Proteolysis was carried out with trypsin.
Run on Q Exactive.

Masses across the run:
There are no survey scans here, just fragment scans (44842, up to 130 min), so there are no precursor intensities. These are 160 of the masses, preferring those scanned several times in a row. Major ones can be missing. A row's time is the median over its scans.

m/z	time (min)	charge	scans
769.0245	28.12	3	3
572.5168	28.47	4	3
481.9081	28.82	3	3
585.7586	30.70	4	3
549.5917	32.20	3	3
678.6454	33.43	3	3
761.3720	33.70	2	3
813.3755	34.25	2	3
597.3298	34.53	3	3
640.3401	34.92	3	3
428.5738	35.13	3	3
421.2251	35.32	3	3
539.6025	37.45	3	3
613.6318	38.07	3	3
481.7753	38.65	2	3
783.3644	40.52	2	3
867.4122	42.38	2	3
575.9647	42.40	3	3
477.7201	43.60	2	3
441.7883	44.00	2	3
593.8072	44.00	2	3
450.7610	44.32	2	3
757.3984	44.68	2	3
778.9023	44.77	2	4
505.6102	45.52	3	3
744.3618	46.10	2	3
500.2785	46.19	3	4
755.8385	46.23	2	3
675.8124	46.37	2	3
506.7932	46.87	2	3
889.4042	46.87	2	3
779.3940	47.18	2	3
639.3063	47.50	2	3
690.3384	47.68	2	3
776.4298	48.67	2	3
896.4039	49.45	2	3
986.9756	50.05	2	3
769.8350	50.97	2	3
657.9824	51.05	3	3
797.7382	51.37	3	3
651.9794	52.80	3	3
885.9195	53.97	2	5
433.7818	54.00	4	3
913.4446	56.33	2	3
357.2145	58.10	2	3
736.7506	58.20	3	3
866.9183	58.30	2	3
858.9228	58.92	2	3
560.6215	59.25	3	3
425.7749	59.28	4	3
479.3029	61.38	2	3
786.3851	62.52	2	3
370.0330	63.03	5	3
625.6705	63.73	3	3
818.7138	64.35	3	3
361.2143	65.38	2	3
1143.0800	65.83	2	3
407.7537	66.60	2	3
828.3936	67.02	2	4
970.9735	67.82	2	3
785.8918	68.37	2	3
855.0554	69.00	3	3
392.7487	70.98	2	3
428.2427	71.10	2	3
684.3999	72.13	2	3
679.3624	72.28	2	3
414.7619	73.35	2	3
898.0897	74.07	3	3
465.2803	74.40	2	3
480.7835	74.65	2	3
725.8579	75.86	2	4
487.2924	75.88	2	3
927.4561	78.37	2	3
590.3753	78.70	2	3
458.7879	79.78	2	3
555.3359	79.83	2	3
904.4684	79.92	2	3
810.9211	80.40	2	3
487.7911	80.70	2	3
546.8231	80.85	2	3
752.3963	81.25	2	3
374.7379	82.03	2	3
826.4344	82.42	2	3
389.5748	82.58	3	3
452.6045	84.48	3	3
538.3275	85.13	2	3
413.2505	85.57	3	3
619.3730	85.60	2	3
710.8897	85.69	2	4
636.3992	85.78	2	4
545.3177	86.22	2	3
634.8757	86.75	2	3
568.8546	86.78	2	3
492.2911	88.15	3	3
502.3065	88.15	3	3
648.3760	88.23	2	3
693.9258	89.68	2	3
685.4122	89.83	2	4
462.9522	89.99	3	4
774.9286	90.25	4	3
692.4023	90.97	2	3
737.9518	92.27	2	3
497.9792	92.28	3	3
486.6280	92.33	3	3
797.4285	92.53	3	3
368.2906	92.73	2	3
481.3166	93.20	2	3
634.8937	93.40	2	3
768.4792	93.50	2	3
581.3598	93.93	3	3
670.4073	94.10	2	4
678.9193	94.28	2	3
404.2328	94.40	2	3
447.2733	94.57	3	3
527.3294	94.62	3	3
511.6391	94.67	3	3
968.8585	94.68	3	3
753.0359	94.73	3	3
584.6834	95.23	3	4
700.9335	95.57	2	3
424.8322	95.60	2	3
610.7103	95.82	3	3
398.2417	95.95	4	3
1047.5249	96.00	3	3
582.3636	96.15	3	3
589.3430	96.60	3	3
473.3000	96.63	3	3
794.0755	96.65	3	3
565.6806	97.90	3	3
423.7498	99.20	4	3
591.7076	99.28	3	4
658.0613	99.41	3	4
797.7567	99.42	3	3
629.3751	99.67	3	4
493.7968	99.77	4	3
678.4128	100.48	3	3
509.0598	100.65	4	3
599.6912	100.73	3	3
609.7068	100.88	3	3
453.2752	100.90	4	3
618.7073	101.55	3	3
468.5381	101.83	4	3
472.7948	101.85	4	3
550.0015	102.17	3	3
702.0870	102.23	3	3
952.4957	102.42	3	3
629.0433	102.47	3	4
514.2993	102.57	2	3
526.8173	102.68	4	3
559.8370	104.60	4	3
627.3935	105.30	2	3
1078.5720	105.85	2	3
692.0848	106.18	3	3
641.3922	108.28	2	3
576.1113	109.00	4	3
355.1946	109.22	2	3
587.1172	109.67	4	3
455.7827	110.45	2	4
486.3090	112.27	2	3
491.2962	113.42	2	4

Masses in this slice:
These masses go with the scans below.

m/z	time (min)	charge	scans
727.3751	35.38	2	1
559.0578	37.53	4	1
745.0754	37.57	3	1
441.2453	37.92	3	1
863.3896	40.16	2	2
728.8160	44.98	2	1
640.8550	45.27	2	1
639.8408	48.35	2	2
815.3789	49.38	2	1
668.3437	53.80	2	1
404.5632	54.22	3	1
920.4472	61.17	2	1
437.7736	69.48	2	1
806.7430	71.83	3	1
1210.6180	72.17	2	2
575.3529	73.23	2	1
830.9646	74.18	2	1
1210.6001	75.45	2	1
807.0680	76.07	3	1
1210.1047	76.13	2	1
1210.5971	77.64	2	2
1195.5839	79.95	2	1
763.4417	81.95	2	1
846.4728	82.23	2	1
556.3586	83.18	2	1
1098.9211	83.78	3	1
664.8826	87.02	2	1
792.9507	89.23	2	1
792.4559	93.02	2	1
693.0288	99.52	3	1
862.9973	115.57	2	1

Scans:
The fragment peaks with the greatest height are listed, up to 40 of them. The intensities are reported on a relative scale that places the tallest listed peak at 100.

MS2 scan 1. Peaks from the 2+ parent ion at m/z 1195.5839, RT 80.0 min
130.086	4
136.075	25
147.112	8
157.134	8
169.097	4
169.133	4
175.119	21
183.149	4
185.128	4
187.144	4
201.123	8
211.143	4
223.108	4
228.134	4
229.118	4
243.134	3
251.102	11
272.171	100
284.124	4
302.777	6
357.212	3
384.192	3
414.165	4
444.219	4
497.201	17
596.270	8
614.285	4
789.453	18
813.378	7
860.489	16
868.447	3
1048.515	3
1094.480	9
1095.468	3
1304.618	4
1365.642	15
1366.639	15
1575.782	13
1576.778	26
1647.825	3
Peaks accounted for: 175.12: y(1) +R | 272.17: y(2) +P | 444.22: y(4) +GD | 1365.64: y(13) | 1575.78: y(15) +PI | 251.10: b(2) +SY | 414.17: b(3) +Y | 614.29: b(5) +TV | 813.38: b(7) +QA | 497.20: b(4)-H2O | 596.27: b(5)-H2O | 223.11: a(2) | 157.13: internal LA-CO | 169.10: internal AP | 183.15: internal PI-CO | 185.13: internal LA | 201.12: internal TV | 211.14: internal PI | 228.13: internal VQ | 136.08: Y immonium | 1366.64: y(13) isotope | 1576.78: y(15) isotope
Putative peptide: SYYTVQAPIPGYGTLAFDGDPR isolated at M+2, 0.90

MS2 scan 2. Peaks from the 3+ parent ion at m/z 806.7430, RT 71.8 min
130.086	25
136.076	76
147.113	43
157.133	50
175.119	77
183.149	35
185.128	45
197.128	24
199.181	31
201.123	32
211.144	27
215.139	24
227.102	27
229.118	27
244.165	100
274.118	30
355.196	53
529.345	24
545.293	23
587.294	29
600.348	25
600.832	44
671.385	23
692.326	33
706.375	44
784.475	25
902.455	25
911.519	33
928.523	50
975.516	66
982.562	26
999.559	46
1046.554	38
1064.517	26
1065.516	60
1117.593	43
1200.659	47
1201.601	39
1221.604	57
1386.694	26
Peaks accounted for: 147.11: y(1) +K | 244.17: y(2) +P | 545.29: y(5) +TAE | 692.33: y(6) +M(+15.99) | 975.52: y(9) +GLI | 1046.55: y(10) +A | 1117.59: y(11) +A | 185.13: b(2) +AL | 130.09: y(1)-NH3 | 355.20: y(3)-H2O | 911.52: y(9)-CH4SO | 982.56: y(10)-CH4SO | 157.13: a(2)
Putative peptide: ALTTELTAENQEAAGLIM(+15.99)TAEPK, 0.90

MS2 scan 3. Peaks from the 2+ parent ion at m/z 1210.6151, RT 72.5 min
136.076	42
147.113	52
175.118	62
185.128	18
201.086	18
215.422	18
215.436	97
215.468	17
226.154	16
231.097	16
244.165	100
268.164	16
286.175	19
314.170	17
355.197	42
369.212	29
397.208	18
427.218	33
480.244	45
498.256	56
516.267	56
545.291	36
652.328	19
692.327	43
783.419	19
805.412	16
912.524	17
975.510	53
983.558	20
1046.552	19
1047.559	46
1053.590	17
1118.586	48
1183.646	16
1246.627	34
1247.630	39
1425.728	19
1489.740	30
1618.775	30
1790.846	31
Peaks accounted for: 147.11: y(1) +K | 244.17: y(2) +P | 545.29: y(5) +TAE | 692.33: y(6) +M(+15.99) | 805.41: y(7) +I | 975.51: y(9) +GL | 1046.55: y(10) +A | 1246.63: y(12) +EA | 1618.78: y(15) +EN(+0.98)Q | 1790.85: y(17) +TA | 185.13: b(2) +AL | 286.18: b(3) +T | 516.27: b(5) +TE | 226.15: y(2)-H2O | 355.20: y(3)-H2O | 427.22: y(4)-NH3 | 1053.59: y(11)-CH4SO | 1425.73: y(14)-CH4SO | 268.16: b(3)-H2O | 369.21: b(4)-H2O | 498.26: b(5)-H2O | 783.42: b(8)-H2O | 201.09: internal AE | 231.10: internal TE | 1047.56: y(10) isotope | 1247.63: y(12) isotope
Putative peptide: ALTTELTAEN(+0.98)QEAAGLIM(+15.99)TAEPK isolated at M+1, 0.65 / ALTTELTAENQ(+0.98)EAAGLIM(+15.99)TAEPK isolated at M+1, 0.20 / none of these, 0.15

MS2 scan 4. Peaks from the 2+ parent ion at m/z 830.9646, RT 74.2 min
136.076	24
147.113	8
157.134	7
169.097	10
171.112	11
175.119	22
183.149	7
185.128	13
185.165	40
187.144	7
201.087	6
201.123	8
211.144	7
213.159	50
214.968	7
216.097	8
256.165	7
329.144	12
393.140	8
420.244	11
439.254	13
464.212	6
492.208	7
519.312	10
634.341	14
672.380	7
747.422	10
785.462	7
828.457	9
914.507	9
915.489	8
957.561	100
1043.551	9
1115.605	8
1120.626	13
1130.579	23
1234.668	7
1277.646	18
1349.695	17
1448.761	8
Peaks accounted for: 147.11: y(1) +K | 420.24: y(4) +TTA | 519.31: y(5) +V | 634.34: y(6) +D | 747.42: y(7) +I | 957.56: y(9) +PL | 1120.63: y(10) +Y | 1234.67: y(11) +N | 1349.70: y(12) +D | 1448.76: y(13) +V | 213.16: b(2) +VL | 201.12: y(2)-NH3 | 185.17: a(2) | 183.15: internal PL-CO | 211.14: internal PL | 329.14: internal VDN | 393.14: internal DNY | 439.25: internal PLID | 492.21: internal VDNY | 136.08: Y immonium
Putative peptide: VLVDNYPLIDVTTAK, 0.99

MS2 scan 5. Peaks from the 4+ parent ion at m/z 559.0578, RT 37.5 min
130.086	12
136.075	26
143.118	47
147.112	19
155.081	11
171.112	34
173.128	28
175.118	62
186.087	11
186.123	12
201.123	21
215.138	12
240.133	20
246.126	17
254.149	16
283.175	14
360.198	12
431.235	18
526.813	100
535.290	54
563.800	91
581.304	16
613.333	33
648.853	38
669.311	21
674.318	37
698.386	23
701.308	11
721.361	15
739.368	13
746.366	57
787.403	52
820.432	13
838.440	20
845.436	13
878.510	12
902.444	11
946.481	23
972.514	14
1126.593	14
Peaks accounted for: 175.12: y(1) +R | 360.20: y(3) +GQ | 431.24: y(4) +A | 674.32: y(6) +NE | 787.40: y(7) +L | 972.51: y(9) +GK | 535.29: y(10)++ +P | 1126.59: y(11) +G | 563.80: y(11)++ | 613.33: y(12)++ +V | 648.85: y(13)++ +A | 698.39: y(14)++ +V | 739.37: b(7) | 838.44: b(8) +V | 240.13: b(2)-H2O | 721.36: b(7)-H2O | 820.43: b(8)-H2O | 143.12: internal VA-CO | 155.08: internal GP | 171.11: internal VA | 186.09: internal QG | 186.12: internal GK | 254.15: internal VGP | 283.18: internal PGK | 581.30: internal PAQGQV
Putative peptide: EKPAQGQVVAVGPGKLNEAGQR, 0.99

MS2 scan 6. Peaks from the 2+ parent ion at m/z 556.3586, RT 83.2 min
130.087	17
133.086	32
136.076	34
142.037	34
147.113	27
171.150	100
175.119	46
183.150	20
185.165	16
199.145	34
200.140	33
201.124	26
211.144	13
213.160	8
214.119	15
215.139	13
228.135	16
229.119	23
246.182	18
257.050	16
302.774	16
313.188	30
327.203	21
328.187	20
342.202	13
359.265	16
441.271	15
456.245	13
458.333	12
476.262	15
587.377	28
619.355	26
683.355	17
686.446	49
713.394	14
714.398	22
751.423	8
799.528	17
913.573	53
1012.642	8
Peaks accounted for: 147.11: y(1) +K | 246.18: y(2) +V | 359.27: y(3) +L | 458.33: y(4) +V | 587.38: y(5) +E | 686.45: y(6) +V | 799.53: y(7) +L | 913.57: y(8) +N | 1012.64: y(9) +V | 199.15: b(2) +VV | 313.19: b(3) +N | 130.09: y(1)-NH3 | 171.15: a(2) | 185.17: internal LV-CO | 200.14: internal NL-CO | 201.12: internal VE-CO | 213.16: internal LV | 214.12: internal VN | 228.14: internal NL | 229.12: internal VE | 327.20: internal VNL | 328.19: internal VEV | 342.20: internal LVE | 441.27: internal LVEV | 456.25: internal NLVE
Putative peptide: VVNLVEVLVK, 0.99

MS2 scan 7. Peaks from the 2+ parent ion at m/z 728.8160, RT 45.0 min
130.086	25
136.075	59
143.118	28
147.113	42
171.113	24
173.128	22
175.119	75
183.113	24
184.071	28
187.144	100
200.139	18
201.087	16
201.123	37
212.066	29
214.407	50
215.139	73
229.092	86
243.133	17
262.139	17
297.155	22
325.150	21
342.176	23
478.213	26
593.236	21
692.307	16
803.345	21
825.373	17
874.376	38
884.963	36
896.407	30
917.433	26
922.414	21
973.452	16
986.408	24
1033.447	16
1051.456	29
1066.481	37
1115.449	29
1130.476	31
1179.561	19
Peaks accounted for: 147.11: y(1) +K | 262.14: y(2) +D | 478.21: y(4) +SE | 593.24: y(5) +D | 692.31: y(6) +V | 986.41: y(8) +FM(+15.99) | 1115.45: y(9) +E | 229.09: b(2) +NN | 342.18: b(3) +I | 130.09: y(1)-NH3 | 922.41: y(8)-CH4SO | 1051.46: y(9)-CH4SO | 212.07: b(2)-NH3 | 325.15: b(3)-NH3
Putative peptide: NNIEFM(+15.99)VDSEDK, 0.99

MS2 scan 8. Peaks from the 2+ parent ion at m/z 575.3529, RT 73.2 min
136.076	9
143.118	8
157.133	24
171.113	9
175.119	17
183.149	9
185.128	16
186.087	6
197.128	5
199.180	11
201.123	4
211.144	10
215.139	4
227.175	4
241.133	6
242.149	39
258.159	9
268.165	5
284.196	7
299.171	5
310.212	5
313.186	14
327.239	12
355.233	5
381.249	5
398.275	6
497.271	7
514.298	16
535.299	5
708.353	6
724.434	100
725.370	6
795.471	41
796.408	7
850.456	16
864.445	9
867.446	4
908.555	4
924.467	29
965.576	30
Peaks accounted for: 175.12: y(1) +R | 514.30: y(4) +PLE | 724.43: y(6) +PL | 795.47: y(7) +A | 908.56: y(8) +L | 965.58: y(9) +G | 185.13: b(2) +AL | 242.15: b(3) +G | 355.23: b(4) +L | 497.27: y(4)-NH3 | 157.13: a(2) | 327.24: a(4) | 143.12: internal LG-CO | 171.11: internal LG | 183.15: internal PL-CO | 211.14: internal PL | 284.20: internal LGL
Putative peptide: ALGLAPLPLER, 0.99

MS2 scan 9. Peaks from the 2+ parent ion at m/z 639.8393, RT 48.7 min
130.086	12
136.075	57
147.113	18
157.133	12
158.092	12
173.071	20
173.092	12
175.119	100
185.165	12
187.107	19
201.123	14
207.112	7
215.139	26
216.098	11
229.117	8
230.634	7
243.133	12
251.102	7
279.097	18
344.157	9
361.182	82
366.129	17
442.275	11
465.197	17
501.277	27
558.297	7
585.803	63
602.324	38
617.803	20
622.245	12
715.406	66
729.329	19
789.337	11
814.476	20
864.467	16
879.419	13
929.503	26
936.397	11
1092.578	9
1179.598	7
Peaks accounted for: 175.12: y(1) +R | 501.28: y(5) | 602.32: y(6) +T | 715.41: y(7) +I | 814.48: y(8) +V | 929.50: y(9) +D | 1179.60: y(11) +SY | 187.11: b(2) +VS | 465.20: b(4) +YD | 158.09: y(1)-NH3 | 215.14: internal IT | 251.10: internal SY | 279.10: internal YD | 366.13: internal SYD | 136.08: Y immonium
Putative peptide: VSYDVITPSAAR, 0.99

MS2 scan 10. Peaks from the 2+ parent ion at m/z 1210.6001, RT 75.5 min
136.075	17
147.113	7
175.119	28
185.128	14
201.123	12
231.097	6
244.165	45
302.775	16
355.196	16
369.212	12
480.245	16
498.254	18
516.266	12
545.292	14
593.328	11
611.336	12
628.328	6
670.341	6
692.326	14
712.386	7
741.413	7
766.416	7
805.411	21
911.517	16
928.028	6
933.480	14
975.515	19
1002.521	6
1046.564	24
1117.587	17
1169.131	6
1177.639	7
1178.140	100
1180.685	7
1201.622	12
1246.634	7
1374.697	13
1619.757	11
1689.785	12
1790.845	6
Peaks accounted for: 147.11: y(1) +K | 244.17: y(2) +P | 545.29: y(5) +TAE | 692.33: y(6) +M(+15.99) | 805.41: y(7) +I | 975.52: y(9) +GL | 1117.59: y(11) +AA | 1246.63: y(12) +E | 1374.70: y(13) +Q | 1689.79: y(16) +AEN(+0.98) | 1790.85: y(17) +T | 185.13: b(2) +AL | 516.27: b(5) +TTE | 355.20: y(3)-H2O | 628.33: y(6)-CH4SO | 741.41: y(7)-CH4SO | 911.52: y(9)-CH4SO | 369.21: b(4)-H2O | 498.25: b(5)-H2O | 611.34: b(6)-H2O | 712.39: b(7)-H2O | 231.10: internal TE
Putative peptide: ALTTELTAEN(+0.98)QEAAGLIM(+15.99)TAEPK isolated at M+1, 0.85 / none of these, 0.15

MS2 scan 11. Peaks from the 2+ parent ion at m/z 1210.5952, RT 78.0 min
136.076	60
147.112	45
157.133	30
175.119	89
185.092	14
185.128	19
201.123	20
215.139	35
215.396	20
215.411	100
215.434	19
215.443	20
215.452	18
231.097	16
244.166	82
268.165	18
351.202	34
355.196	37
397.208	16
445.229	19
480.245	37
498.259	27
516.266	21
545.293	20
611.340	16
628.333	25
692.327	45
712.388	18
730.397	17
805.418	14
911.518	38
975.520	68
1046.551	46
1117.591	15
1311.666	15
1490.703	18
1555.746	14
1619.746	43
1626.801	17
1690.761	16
Compared with scan 2, the neutral mass is about 1.97 Da heavier. Recurring here: scan 2's b(2), y(1), y(2), y(5), y(6), y(9), y(10) and y(11).
Peaks accounted for: 147.11: y(1) +K | 244.17: y(2) +P | 545.29: y(5) +TAE | 692.33: y(6) +M(+15.99) | 805.42: y(7) +I | 975.52: y(9) +GL | 1046.55: y(10) +A | 1117.59: y(11) +A | 1490.70: y(14) +N(+0.98)Q(+0.98)E | 1619.75: y(15) +E | 185.13: b(2) +AL | 516.27: b(5) +TTE | 730.40: b(7) +LT | 355.20: y(3)-H2O | 628.33: y(6)-CH4SO | 911.52: y(9)-CH4SO | 1555.75: y(15)-CH4SO | 268.17: b(3)-H2O | 498.26: b(5)-H2O | 611.34: b(6)-H2O | 712.39: b(7)-H2O | 157.13: a(2) | 215.14: internal LT | 231.10: internal TE | 445.23: internal LTTE
Putative peptide: ALTTELTAEN(+0.98)Q(+0.98)EAAGLIM(+15.99)TAEPK, 0.95

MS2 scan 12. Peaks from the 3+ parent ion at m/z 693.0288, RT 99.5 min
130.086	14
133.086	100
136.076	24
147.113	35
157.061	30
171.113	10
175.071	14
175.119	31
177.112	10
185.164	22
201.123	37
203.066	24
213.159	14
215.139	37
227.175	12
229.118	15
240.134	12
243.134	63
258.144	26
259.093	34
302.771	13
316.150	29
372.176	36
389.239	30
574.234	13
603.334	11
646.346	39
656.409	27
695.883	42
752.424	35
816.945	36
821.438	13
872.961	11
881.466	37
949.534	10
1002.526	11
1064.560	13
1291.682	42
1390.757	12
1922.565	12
Peaks accounted for: 147.11: y(1) +K | 389.24: y(3) +IE | 603.33: y(5) +VD | 821.44: y(7) +AF | 949.53: y(8) +K | 1064.56: y(9) +D | 1291.68: y(12) +GGI | 646.35: y(12)++ | 1390.76: y(13) +V | 695.88: y(13)++ | 752.42: y(14)++ +I | 816.95: y(15)++ +E | 881.47: y(16)++ +E | 203.07: b(2) +SD | 316.15: b(3) +I | 574.23: b(5) +EE | 130.09: y(1)-NH3 | 258.14: y(2)-H2O | 872.96: y(16)-NH3++ | 175.07: a(2) | 171.11: internal GI | 185.16: internal IV-CO | 201.12: internal DI-CO | 213.16: internal IV | 215.14: internal IE-CO | 229.12: internal DI | 243.13: internal IE | 259.09: internal EE | 372.18: internal IEE
Putative peptide: SDIEEIVGGIDKAFVDIEK, 0.99

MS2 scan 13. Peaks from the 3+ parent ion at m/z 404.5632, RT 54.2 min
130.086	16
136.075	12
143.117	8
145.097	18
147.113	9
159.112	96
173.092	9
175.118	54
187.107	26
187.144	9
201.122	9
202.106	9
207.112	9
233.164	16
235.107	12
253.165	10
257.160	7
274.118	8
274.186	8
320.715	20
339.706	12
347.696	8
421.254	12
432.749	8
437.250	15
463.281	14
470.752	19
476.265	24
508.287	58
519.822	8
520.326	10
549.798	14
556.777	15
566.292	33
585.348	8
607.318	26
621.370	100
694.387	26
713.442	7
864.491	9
Peaks accounted for: 175.12: y(1) +R | 274.19: y(2) +V | 437.25: y(3) +Y | 566.29: y(4) +E | 694.39: y(5) +K | 347.70: y(5)++ | 864.49: y(7) +GL | 432.75: y(7)++ | 476.27: y(8)++ +S | 549.80: y(9)++ +F | 257.16: y(2)-NH3 | 233.16: a(2) | 136.08: Y immonium
Putative peptide: LFSGLKEYVR, 0.99

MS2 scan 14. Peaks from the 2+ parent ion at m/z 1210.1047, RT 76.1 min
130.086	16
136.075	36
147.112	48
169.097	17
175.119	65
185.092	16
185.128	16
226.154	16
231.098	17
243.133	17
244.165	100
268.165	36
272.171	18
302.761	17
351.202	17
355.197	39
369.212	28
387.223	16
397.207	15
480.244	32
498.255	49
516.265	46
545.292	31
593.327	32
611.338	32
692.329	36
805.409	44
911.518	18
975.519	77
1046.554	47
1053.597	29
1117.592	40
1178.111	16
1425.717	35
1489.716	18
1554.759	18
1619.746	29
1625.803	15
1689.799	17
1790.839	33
Against scan 11, this peptide measures about 0.98 Da lighter. Shared peaks include scan 11's y(1), y(2), y(5), y(6), y(7), y(9), y(10) and y(11). Moved by the same mass: scan 11's y(14) to 1489.72.
Peaks accounted for: 147.11: y(1) +K | 244.17: y(2) +P | 545.29: y(5) +TAE | 692.33: y(6) +M(+15.99) | 805.41: y(7) +I | 975.52: y(9) +GL | 1046.55: y(10) +A | 1117.59: y(11) +A | 1489.72: y(14) +N(+0.98)QE | 1689.80: y(16) +AE | 1790.84: y(17) +T | 185.13: b(2) +AL | 387.22: b(4) +TT | 516.27: b(5) +E | 130.09: y(1)-NH3 | 226.15: y(2)-H2O | 355.20: y(3)-H2O | 911.52: y(9)-CH4SO | 1053.60: y(11)-CH4SO | 1425.72: y(14)-CH4SO | 1554.76: y(15)-CH4SO | 1625.80: y(16)-CH4SO | 268.17: b(3)-H2O | 369.21: b(4)-H2O | 498.26: b(5)-H2O | 611.34: b(6)-H2O | 231.10: internal TE | 243.13: internal EL
Putative peptide: ALTTELTAEN(+0.98)QEAAGLIM(+15.99)TAEPK, 0.60 / ALTTELTAENQ(+0.98)EAAGLIM(+15.99)TAEPK, 0.35
The doubt is over which residue is modified.

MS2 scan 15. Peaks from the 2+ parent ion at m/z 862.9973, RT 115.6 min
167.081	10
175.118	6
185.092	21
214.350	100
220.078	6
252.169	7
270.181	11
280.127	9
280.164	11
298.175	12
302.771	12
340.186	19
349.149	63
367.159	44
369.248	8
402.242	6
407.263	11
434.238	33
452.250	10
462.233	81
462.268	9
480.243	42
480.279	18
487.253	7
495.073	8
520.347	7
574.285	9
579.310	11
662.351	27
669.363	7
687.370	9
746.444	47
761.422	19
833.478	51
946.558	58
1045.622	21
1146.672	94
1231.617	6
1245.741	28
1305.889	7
Peaks accounted for: 407.26: y(3) +FLK | 520.35: y(4) +L | 746.44: y(6) +PE | 833.48: y(7) +S | 946.56: y(8) +L | 1045.62: y(9) +V | 1146.67: y(10) +T | 1245.74: y(11) +V | 280.13: b(3) +(-17.03)-QAP | 367.16: b(4) +S | 480.24: b(5) +L | 579.31: b(6) +V | 349.15: b(4)-H2O | 462.23: b(5)-H2O | 662.35: b(7)-H2O | 761.42: b(8)-H2O | 452.25: a(5) | 167.08: internal PS-H2O | 185.09: internal PS | 280.16: internal PSL-H2O | 298.18: internal PSL | 340.19: internal PEL | 487.25: internal PELF
Putative peptide: (-17.03)-QAPSLVTVLSPELFLK, 0.99

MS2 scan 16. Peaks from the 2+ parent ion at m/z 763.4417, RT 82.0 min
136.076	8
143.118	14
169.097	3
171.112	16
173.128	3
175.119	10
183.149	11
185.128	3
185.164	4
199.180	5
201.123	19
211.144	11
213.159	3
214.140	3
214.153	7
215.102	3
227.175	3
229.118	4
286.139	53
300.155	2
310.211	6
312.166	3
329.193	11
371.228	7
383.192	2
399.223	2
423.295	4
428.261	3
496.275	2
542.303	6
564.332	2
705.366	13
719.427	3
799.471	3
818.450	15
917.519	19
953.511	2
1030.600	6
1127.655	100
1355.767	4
Peaks accounted for: 175.12: y(1) +R | 329.19: y(3) +PG | 428.26: y(4) +V | 542.30: y(5) +N | 705.37: y(6) +Y | 818.45: y(7) +L | 917.52: y(8) +V | 1030.60: y(9) +I | 1127.66: y(10) +P | 564.33: y(10)++ | 1355.77: y(12) +DI | 171.11: b(2) +AV | 286.14: b(3) +D | 399.22: b(4) +I | 496.28: b(5) +P | 312.17: y(3)-NH3 | 143.12: a(2) | 371.23: a(4) | 183.15: internal IP-CO | 185.16: internal IV-CO | 201.12: internal DI-CO | 211.14: internal IP | 213.16: internal IV | 215.10: internal VD | 229.12: internal DI | 310.21: internal PIV | 423.30: internal IPIV | 136.08: Y immonium
Putative peptide: AVDIPIVLYNVPGR, 0.99

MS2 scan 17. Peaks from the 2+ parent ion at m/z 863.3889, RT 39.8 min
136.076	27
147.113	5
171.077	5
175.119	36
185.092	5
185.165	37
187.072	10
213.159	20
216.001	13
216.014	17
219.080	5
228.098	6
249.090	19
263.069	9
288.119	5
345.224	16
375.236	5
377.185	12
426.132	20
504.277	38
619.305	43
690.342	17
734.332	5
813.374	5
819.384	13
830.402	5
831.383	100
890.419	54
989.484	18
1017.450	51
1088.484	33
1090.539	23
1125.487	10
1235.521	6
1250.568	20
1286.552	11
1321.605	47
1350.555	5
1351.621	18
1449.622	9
Peaks accounted for: 175.12: y(1) +R | 619.31: y(5) | 690.34: y(6) +A | 1125.49: y(10) | 1321.61: y(12) +PV | 249.09: b(2) +M(+15.99)T | 185.09: b(2)-CH4SO
Putative peptide: M(+15.99)TGVPVSQM(+31.99)GASDIER, 0.40 / none of these, 0.60

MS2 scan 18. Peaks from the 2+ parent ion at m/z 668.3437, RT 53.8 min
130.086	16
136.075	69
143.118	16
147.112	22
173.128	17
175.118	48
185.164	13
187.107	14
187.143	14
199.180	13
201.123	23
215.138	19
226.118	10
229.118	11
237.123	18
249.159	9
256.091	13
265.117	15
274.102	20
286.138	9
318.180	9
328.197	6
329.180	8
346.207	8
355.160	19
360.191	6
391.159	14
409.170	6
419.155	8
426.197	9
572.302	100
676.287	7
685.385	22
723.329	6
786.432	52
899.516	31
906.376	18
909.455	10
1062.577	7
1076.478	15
Peaks accounted for: 147.11: y(1) +K | 346.21: y(3) +QA | 572.30: y(5) +PE | 685.39: y(6) +L | 786.43: y(7) +T | 899.52: y(8) +L | 1062.58: y(9) +Y | 274.10: b(3) +GDT | 130.09: y(1)-NH3 | 201.12: y(2)-NH3 | 328.20: y(3)-H2O | 329.18: y(3)-NH3 | 256.09: b(3)-H2O | 419.16: b(4)-H2O | 187.14: internal LT-CO | 215.14: internal LT | 237.12: internal TY-CO | 265.12: internal TY | 355.16: internal PEQ | 426.20: internal PEQA | 136.08: Y immonium
Putative peptide: GDTYLTLPEQAK, 0.99

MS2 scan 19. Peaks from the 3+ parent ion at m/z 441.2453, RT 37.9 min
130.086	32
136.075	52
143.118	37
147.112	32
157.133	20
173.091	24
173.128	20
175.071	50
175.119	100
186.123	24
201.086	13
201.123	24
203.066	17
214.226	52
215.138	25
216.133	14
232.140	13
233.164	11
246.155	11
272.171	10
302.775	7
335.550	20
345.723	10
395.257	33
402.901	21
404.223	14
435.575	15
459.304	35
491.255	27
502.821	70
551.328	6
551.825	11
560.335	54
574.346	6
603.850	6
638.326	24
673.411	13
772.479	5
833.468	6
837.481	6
Peaks accounted for: 175.12: y(1) +R | 345.72: y(5)++ | 395.26: y(6)++ +V | 459.30: y(7)++ +K | 502.82: y(8)++ +S | 335.55: y(8)+++ | 560.34: y(9)++ +D | 603.85: y(10)++ +S | 402.90: y(10)+++ | 203.07: b(2) +DS | 574.35: y(4)-NH3 | 673.41: y(5)-NH3 | 772.48: y(6)-NH3 | 551.33: y(9)-H2O++ | 551.83: y(9)-NH3++ | 175.07: a(2) | 216.13: internal SK
Putative peptide: DSDSKVVIFRR, 0.99

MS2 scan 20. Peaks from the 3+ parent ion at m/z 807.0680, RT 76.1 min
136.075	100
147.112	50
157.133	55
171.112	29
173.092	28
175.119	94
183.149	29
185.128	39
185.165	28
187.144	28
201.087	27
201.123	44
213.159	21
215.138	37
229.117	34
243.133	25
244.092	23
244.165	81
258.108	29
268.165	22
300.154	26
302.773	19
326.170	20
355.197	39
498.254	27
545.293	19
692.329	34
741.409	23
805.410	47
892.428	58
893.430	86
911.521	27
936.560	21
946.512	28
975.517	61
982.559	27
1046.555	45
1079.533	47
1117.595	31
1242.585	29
Compared with scan 11, this peptide measures about 0.99 Da lighter. The peaks in common include that scan's y(1), y(2), y(5), y(6), y(7), y(9), y(10) and y(11).
Peaks accounted for: 147.11: y(1) +K | 244.17: y(2) +P | 545.29: y(5) +TAE | 692.33: y(6) +M(+15.99) | 805.41: y(7) +I | 975.52: y(9) +GL | 1046.56: y(10) +A | 1117.60: y(11) +A | 185.13: b(2) +AL | 355.20: y(3)-H2O | 741.41: y(7)-CH4SO | 911.52: y(9)-CH4SO | 982.56: y(10)-CH4SO | 268.17: b(3)-H2O | 498.25: b(5)-H2O | 157.13: a(2)
Putative peptide: ALTTELTAEN(+0.98)QEAAGLIM(+15.99)TAEPK, 0.65 / ALTTELTAENQ(+0.98)EAAGLIM(+15.99)TAEPK, 0.20 / none of these, 0.15

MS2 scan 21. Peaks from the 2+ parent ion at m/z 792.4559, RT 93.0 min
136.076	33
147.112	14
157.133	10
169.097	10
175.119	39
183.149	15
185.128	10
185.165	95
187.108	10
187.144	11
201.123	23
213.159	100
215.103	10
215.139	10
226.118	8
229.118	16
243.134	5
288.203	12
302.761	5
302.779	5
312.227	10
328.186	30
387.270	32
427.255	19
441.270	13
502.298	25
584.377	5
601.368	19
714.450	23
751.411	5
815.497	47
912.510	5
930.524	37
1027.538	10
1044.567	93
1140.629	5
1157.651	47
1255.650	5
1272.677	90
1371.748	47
Peaks accounted for: 175.12: y(1) +R | 288.20: y(2) +L | 387.27: y(3) +V | 502.30: y(4) +D | 601.37: y(5) +V | 714.45: y(6) +L | 815.50: y(7) +T | 930.52: y(8) +D | 1044.57: y(9) +N | 1157.65: y(10) +L | 1272.68: y(11) +D | 1371.75: y(12) +V | 213.16: b(2) +VL | 312.23: b(3) +V | 427.26: b(4) +D | 912.51: y(8)-H2O | 1027.54: y(9)-NH3 | 1140.63: y(10)-NH3 | 1255.65: y(11)-NH3 | 185.17: a(2) | 187.11: internal VD-CO | 187.14: internal TL-CO | 201.12: internal DL-CO | 215.10: internal VD | 215.14: internal TL | 229.12: internal DL | 328.19: internal LVD | 441.27: internal LVDL
Putative peptide: VLVDLNDTLVDVLR, 0.99

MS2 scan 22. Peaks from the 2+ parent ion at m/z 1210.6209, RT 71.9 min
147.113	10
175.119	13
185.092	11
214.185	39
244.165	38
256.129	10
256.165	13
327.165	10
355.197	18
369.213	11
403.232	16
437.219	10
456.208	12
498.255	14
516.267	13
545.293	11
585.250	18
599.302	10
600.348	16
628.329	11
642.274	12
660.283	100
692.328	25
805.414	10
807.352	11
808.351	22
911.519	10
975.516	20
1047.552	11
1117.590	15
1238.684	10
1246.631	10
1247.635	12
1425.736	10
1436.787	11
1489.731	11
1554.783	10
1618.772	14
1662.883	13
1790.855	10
Peaks accounted for: 147.11: y(1) +K | 244.17: y(2) +P | 545.29: y(5) +TAE | 692.33: y(6) +M(+15.99) | 805.41: y(7) +I | 975.52: y(9) +GL | 1117.59: y(11) +AA | 1246.63: y(12) +E | 1489.73: y(14) +N(+0.98)Q | 1618.77: y(15) +E | 1790.86: y(17) +TA | 516.27: b(5) | 355.20: y(3)-H2O | 628.33: y(6)-CH4SO | 911.52: y(9)-CH4SO | 369.21: b(4)-H2O | 498.26: b(5)-H2O | 1247.64: y(12) isotope
Putative peptide: ALTTELTAEN(+0.98)QEAAGLIM(+15.99)TAEPK isolated at M+1, 0.70 / ALTTELTAENQ(+0.98)EAAGLIM(+15.99)TAEPK isolated at M+1, 0.20

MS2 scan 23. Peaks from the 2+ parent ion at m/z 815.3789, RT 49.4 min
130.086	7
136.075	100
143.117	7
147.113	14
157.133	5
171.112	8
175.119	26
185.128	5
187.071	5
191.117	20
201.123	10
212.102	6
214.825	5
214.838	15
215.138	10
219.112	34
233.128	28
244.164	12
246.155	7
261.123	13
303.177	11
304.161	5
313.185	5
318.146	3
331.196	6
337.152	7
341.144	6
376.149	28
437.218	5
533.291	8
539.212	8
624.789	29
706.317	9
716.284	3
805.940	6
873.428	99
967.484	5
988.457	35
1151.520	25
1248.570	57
Peaks accounted for: 147.11: y(1) +K | 244.16: y(2) +P | 331.20: y(3) +S | 533.29: y(5) +TT | 873.43: y(8) +PNE | 437.22: y(8)++ | 988.46: y(9) +D | 1151.52: y(10) +Y | 1248.57: y(11) +P | 624.79: y(11)++ | 706.32: y(12)++ +Y | 219.11: b(2) +FA | 130.09: y(1)-NH3 | 313.19: y(3)-H2O | 191.12: a(2) | 212.10: internal PN | 233.13: internal YP-CO | 261.12: internal YP | 341.14: internal PNE | 376.15: internal PYD | 539.21: internal YPYD | 716.28: internal PYDPNE | 136.08: Y immonium
Putative peptide: FAYPYDPNETTSPK, 0.99

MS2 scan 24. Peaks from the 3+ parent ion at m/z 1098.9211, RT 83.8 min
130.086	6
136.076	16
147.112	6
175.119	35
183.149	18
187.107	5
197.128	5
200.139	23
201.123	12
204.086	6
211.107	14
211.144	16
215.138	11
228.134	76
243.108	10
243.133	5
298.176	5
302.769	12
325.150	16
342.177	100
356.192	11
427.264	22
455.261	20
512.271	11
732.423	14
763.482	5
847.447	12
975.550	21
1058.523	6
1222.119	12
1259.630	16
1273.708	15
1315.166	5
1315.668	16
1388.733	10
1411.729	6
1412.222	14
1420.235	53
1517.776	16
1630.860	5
Peaks accounted for: 175.12: y(1) +R | 732.42: y(6) | 847.45: y(7) +D | 975.55: y(8) +K | 1273.71: y(11) +ANI | 1388.73: y(12) +D | 1517.78: y(13) +E | 1630.86: y(14) +I | 1058.52: y(18)++ | 1222.12: y(21)++ +N(+0.98)VL | 1315.17: y(23)++ +SV | 1420.24: y(25)++ +PI | 228.13: b(2) +VQ | 342.18: b(3) +N | 455.26: b(4) +I | 1411.73: y(25)-NH3++ | 211.11: b(2)-NH3 | 325.15: b(3)-NH3 | 200.14: a(2) | 427.26: a(4) | 183.15: internal IP-CO | 187.11: internal SV | 201.12: internal IS | 211.14: internal IP | 215.14: internal IE-CO | 243.11: internal QN | 243.13: internal IE | 298.18: internal PIS | 356.19: internal QNI | 512.27: internal PISVN(+0.98) | 1315.67: y(23)++ isotope | 1412.22: y(25)-NH3++ isotope
Putative peptide: VQNIPISVN(+0.98)VLNDQQIEDANIKDTTELIR isolated at M+1, 0.80 / VQNIPISVNVLN(+0.98)DQQIEDANIKDTTELIR isolated at M+1, 0.05 / none of these, 0.15

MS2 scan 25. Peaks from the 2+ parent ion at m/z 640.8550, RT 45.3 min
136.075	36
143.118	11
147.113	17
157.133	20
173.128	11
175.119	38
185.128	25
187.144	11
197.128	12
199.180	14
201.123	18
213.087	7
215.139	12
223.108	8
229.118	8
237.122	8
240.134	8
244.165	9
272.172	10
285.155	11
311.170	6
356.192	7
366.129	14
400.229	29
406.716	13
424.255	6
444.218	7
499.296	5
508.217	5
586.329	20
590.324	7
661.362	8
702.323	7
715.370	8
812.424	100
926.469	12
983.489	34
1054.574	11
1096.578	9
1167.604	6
Peaks accounted for: 175.12: y(1) +R | 400.23: y(4) +PAG | 499.30: y(5) +V | 586.33: y(6) +S | 715.37: y(7) +E | 812.42: y(8) +P | 406.72: y(8)++ | 926.47: y(9) +N | 983.49: y(10) +G | 1096.58: y(11) +L | 1167.60: y(12) +A | 185.13: b(2) +IA | 285.16: y(6)-NH3++ | 157.13: a(2) | 197.13: internal VP | 356.19: internal ALGN
Putative peptide: IALGNPESVPAGR, 0.99

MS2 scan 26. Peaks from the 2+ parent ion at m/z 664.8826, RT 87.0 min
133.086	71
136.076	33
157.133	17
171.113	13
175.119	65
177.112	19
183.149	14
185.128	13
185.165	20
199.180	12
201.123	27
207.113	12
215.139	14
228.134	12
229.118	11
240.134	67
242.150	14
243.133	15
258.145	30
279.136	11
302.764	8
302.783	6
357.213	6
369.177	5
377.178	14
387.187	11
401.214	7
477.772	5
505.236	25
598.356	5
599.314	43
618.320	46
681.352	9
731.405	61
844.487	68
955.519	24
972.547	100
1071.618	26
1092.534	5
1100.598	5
Peaks accounted for: 175.12: y(1) +R | 377.18: y(3) +SD | 505.24: y(4) +Q | 618.32: y(5) +L | 731.41: y(6) +L | 844.49: y(7) +L | 972.55: y(8) +Q | 1071.62: y(9) +V | 258.15: b(3) +GSL | 357.21: b(4) +V | 598.36: b(6) +QL | 955.52: y(8)-NH3 | 477.77: y(8)-H2O++ | 240.13: b(3)-H2O | 201.12: internal SL | 228.13: internal VQ | 242.15: internal QL
Putative peptide: GSLVQLLLQSDR, 0.99

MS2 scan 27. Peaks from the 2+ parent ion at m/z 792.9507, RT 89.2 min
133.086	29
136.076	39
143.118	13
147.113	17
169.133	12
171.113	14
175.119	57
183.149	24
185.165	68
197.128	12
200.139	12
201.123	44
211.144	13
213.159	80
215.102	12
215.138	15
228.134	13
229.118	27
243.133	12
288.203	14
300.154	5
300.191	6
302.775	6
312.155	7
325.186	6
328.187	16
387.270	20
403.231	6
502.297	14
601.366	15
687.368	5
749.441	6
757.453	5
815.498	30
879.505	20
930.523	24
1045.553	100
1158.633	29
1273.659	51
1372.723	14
Against scan 21, this peptide measures about 0.99 Da heavier. The peaks in common include that scan's b(2), y(1), y(2), y(3), y(4), y(5), y(7) and y(8). Moved by the same mass: that scan's y(9) to 1045.55, y(10) to 1158.63, y(11) to 1273.66, y(12) to 1372.72.
Peaks accounted for: 175.12: y(1) +R | 288.20: y(2) +L | 387.27: y(3) +V | 502.30: y(4) +D | 601.37: y(5) +V | 815.50: y(7) +TL | 930.52: y(8) +D | 1045.55: y(9) +N(+0.98) | 1158.63: y(10) +L | 1273.66: y(11) +D | 1372.72: y(12) +V | 213.16: b(2) +VL | 185.17: a(2) | 197.13: internal TL-H2O | 201.12: internal DL-CO | 215.10: internal VD | 215.14: internal TL | 229.12: internal DL | 328.19: internal LVD
Putative peptide: VLVDLN(+0.98)DTLVDVLR, 0.99

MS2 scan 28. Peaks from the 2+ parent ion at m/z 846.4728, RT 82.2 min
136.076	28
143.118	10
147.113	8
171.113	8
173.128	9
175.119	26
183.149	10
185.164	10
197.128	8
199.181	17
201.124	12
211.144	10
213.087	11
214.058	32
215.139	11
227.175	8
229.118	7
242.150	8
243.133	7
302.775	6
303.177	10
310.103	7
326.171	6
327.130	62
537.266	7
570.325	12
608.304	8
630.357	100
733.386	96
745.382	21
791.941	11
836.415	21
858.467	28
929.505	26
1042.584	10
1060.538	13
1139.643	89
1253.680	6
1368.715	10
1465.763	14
Peaks accounted for: 175.12: y(1) +R | 630.36: y(6) | 745.38: y(7) +D | 858.47: y(8) +L | 929.51: y(9) +A | 1042.58: y(10) +L | 1139.64: y(11) +P | 570.33: y(11)++ | 1253.68: y(12) +N | 1368.72: y(13) +N(+0.98) | 1465.76: y(14) +P | 733.39: y(14)++ | 227.18: b(2) +LL | 199.18: a(2) | 143.12: internal LG-CO | 171.11: internal LG | 183.15: internal LP-CO | 201.12: internal LD-CO | 211.14: internal LP | 213.09: internal PN(+0.98) | 229.12: internal LD | 326.17: internal LPN(+0.98) | 327.13: internal PN(+0.98)N | 537.27: internal PN(+0.98)NPL | 608.30: internal PN(+0.98)NPLA
Putative peptide: LLPN(+0.98)NPLALDPLGTSR, 0.85 / LLPNN(+0.98)PLALDPLGTSR, 0.05

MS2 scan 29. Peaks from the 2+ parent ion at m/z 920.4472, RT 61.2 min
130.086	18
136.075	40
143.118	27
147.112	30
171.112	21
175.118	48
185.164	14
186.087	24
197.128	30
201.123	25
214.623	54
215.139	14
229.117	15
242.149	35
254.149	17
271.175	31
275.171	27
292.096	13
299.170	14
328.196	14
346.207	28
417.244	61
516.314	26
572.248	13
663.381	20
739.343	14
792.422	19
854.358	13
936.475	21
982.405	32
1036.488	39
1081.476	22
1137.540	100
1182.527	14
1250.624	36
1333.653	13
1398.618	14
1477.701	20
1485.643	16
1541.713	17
Peaks accounted for: 147.11: y(1) +K | 275.17: y(3) +GA | 346.21: y(4) +A | 417.24: y(5) +A | 516.31: y(6) +V | 663.38: y(7) +F | 792.42: y(8) +E | 1036.49: y(10) +DE | 1137.54: y(11) +T | 1250.62: y(12) +I | 1541.71: y(15) +GSM(+15.99) | 186.09: b(3) +GAG | 299.17: b(4) +L | 130.09: y(1)-NH3 | 201.12: y(2)-NH3 | 328.20: y(4)-H2O | 1333.65: y(13)-CH4SO | 572.25: b(7)-H2O | 271.18: a(4) | 143.12: internal GL-CO | 171.11: internal GL | 197.13: internal IT-H2O | 215.14: internal IT | 242.15: internal AGL | 292.10: internal GSM(+15.99)
Putative peptide: GAGLGSM(+15.99)ITDEEFVAAGAK, 0.99

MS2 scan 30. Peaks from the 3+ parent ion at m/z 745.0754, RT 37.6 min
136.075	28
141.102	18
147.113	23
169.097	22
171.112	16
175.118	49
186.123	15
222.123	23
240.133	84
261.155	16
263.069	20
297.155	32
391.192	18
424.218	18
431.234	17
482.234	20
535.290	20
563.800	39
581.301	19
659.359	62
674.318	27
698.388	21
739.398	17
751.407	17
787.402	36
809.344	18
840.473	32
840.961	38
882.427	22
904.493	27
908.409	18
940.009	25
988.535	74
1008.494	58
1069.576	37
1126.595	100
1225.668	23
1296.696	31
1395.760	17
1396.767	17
Same neutral mass as scan 5, in a different charge state and at about the same time. Recurring here: that scan's y(1), y(4), y(6), y(7), y(10)++, y(11), y(11)++ and y(14)++.
Peaks accounted for: 175.12: y(1) +R | 431.23: y(4) +AGQ | 674.32: y(6) +NE | 787.40: y(7) +L | 1069.58: y(10) +PGK | 535.29: y(10)++ | 1126.60: y(11) +G | 563.80: y(11)++ | 1225.67: y(12) +V | 1296.70: y(13) +A | 1395.76: y(14) +V | 698.39: y(14)++ | 840.47: y(17)++ +GQV | 904.49: y(18)++ +Q | 940.01: y(19)++ +A | 988.54: y(20)++ +P | 659.36: y(20)+++ | 240.13: b(2)-H2O | 169.10: b(3)-H2O++ | 297.16: b(6)-H2O++ | 739.40: precursor-NH3+++ | 171.11: internal VA | 186.12: internal GK | 482.23: internal PAQGQ | 581.30: internal PAQGQV | 1396.77: y(14) isotope
Putative peptide: EKPAQGQVVAVGPGKLNEAGQR, 0.99

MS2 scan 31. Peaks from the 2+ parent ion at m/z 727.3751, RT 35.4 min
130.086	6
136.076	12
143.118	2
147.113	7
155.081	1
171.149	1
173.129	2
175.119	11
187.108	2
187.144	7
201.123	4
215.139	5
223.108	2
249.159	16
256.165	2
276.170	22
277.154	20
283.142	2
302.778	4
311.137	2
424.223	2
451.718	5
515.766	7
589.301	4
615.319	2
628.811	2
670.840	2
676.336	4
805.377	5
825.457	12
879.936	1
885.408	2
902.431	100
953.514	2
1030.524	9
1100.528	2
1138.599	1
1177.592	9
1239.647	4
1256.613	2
Peaks accounted for: 175.12: y(1) +R | 589.30: y(6) | 676.34: y(7) +S | 805.38: y(8) +E | 902.43: y(9) +P | 451.72: y(9)++ | 1030.52: y(10) +K | 515.77: y(10)++ | 1177.59: y(11) +F | 277.15: b(2) +IY | 424.22: b(3) +F | 885.41: y(9)-NH3 | 249.16: a(2) | 276.17: internal FK | 283.14: internal YF-CO | 311.14: internal YF | 136.08: Y immonium
Putative peptide: IYFKPESGQAGTR, 0.99

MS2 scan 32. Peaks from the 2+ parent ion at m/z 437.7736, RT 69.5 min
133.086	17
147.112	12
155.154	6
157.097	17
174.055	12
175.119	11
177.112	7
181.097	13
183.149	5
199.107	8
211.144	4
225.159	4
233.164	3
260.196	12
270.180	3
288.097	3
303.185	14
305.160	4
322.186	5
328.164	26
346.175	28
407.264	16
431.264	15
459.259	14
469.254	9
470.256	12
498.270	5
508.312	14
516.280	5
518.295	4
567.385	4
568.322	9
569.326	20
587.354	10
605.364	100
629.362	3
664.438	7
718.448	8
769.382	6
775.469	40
Peaks accounted for: 147.11: y(1) +K | 260.20: y(2) +L | 407.26: y(3) +F | 508.31: y(4) +T | 605.36: y(5) +P | 303.19: y(5)++ | 718.45: y(6) +L | 775.47: y(7) +G | 157.10: b(2) +VG | 270.18: b(3) +L | 587.35: y(5)-H2O | 181.10: internal PT-H2O | 183.15: internal LP-CO | 199.11: internal PT | 211.14: internal LP | 328.16: internal PTF-H2O | 346.18: internal PTF | 459.26: internal LPTF
Putative peptide: VGLPTFLK, 0.99

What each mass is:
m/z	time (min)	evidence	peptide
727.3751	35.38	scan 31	IYFKPESGQAGTR
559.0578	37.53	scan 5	EKPAQGQVVAVGPGKLNEAGQR
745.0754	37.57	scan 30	EKPAQGQVVAVGPGKLNEAGQR
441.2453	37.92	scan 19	DSDSKVVIFRR
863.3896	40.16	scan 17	M(+15.99)TGVPVSQM(+31.99)GASDIER (only a guess)
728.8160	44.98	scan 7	NNIEFM(+15.99)VDSEDK
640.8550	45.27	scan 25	IALGNPESVPAGR
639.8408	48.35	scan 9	VSYDVITPSAAR
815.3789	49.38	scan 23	FAYPYDPNETTSPK
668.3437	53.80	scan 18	GDTYLTLPEQAK
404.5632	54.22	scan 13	LFSGLKEYVR
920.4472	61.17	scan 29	GAGLGSM(+15.99)ITDEEFVAAGAK
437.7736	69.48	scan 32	VGLPTFLK
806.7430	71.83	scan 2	ALTTELTAENQEAAGLIM(+15.99)TAEPK
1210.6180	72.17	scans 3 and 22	ALTTELTAEN(+0.98)QEAAGLIM(+15.99)TAEPK isolated at M+1 (uncertain)
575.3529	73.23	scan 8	ALGLAPLPLER
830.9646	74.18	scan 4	VLVDNYPLIDVTTAK
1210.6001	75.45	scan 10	ALTTELTAEN(+0.98)QEAAGLIM(+15.99)TAEPK isolated at M+1
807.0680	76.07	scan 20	ALTTELTAEN(+0.98)QEAAGLIM(+15.99)TAEPK (uncertain)
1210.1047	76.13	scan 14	ALTTELTAEN(+0.98)QEAAGLIM(+15.99)TAEPK (site uncertain)
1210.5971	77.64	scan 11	ALTTELTAEN(+0.98)Q(+0.98)EAAGLIM(+15.99)TAEPK
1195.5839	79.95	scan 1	SYYTVQAPIPGYGTLAFDGDPR isolated at M+2
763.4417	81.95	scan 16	AVDIPIVLYNVPGR
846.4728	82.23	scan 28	LLPN(+0.98)NPLALDPLGTSR
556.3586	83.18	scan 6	VVNLVEVLVK
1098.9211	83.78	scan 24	VQNIPISVN(+0.98)VLNDQQIEDANIKDTTELIR isolated at M+1 (uncertain)
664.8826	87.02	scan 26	GSLVQLLLQSDR
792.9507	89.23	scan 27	VLVDLN(+0.98)DTLVDVLR
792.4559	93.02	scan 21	VLVDLNDTLVDVLR
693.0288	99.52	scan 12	SDIEEIVGGIDKAFVDIEK
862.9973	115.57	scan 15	(-17.03)-QAPSLVTVLSPELFLK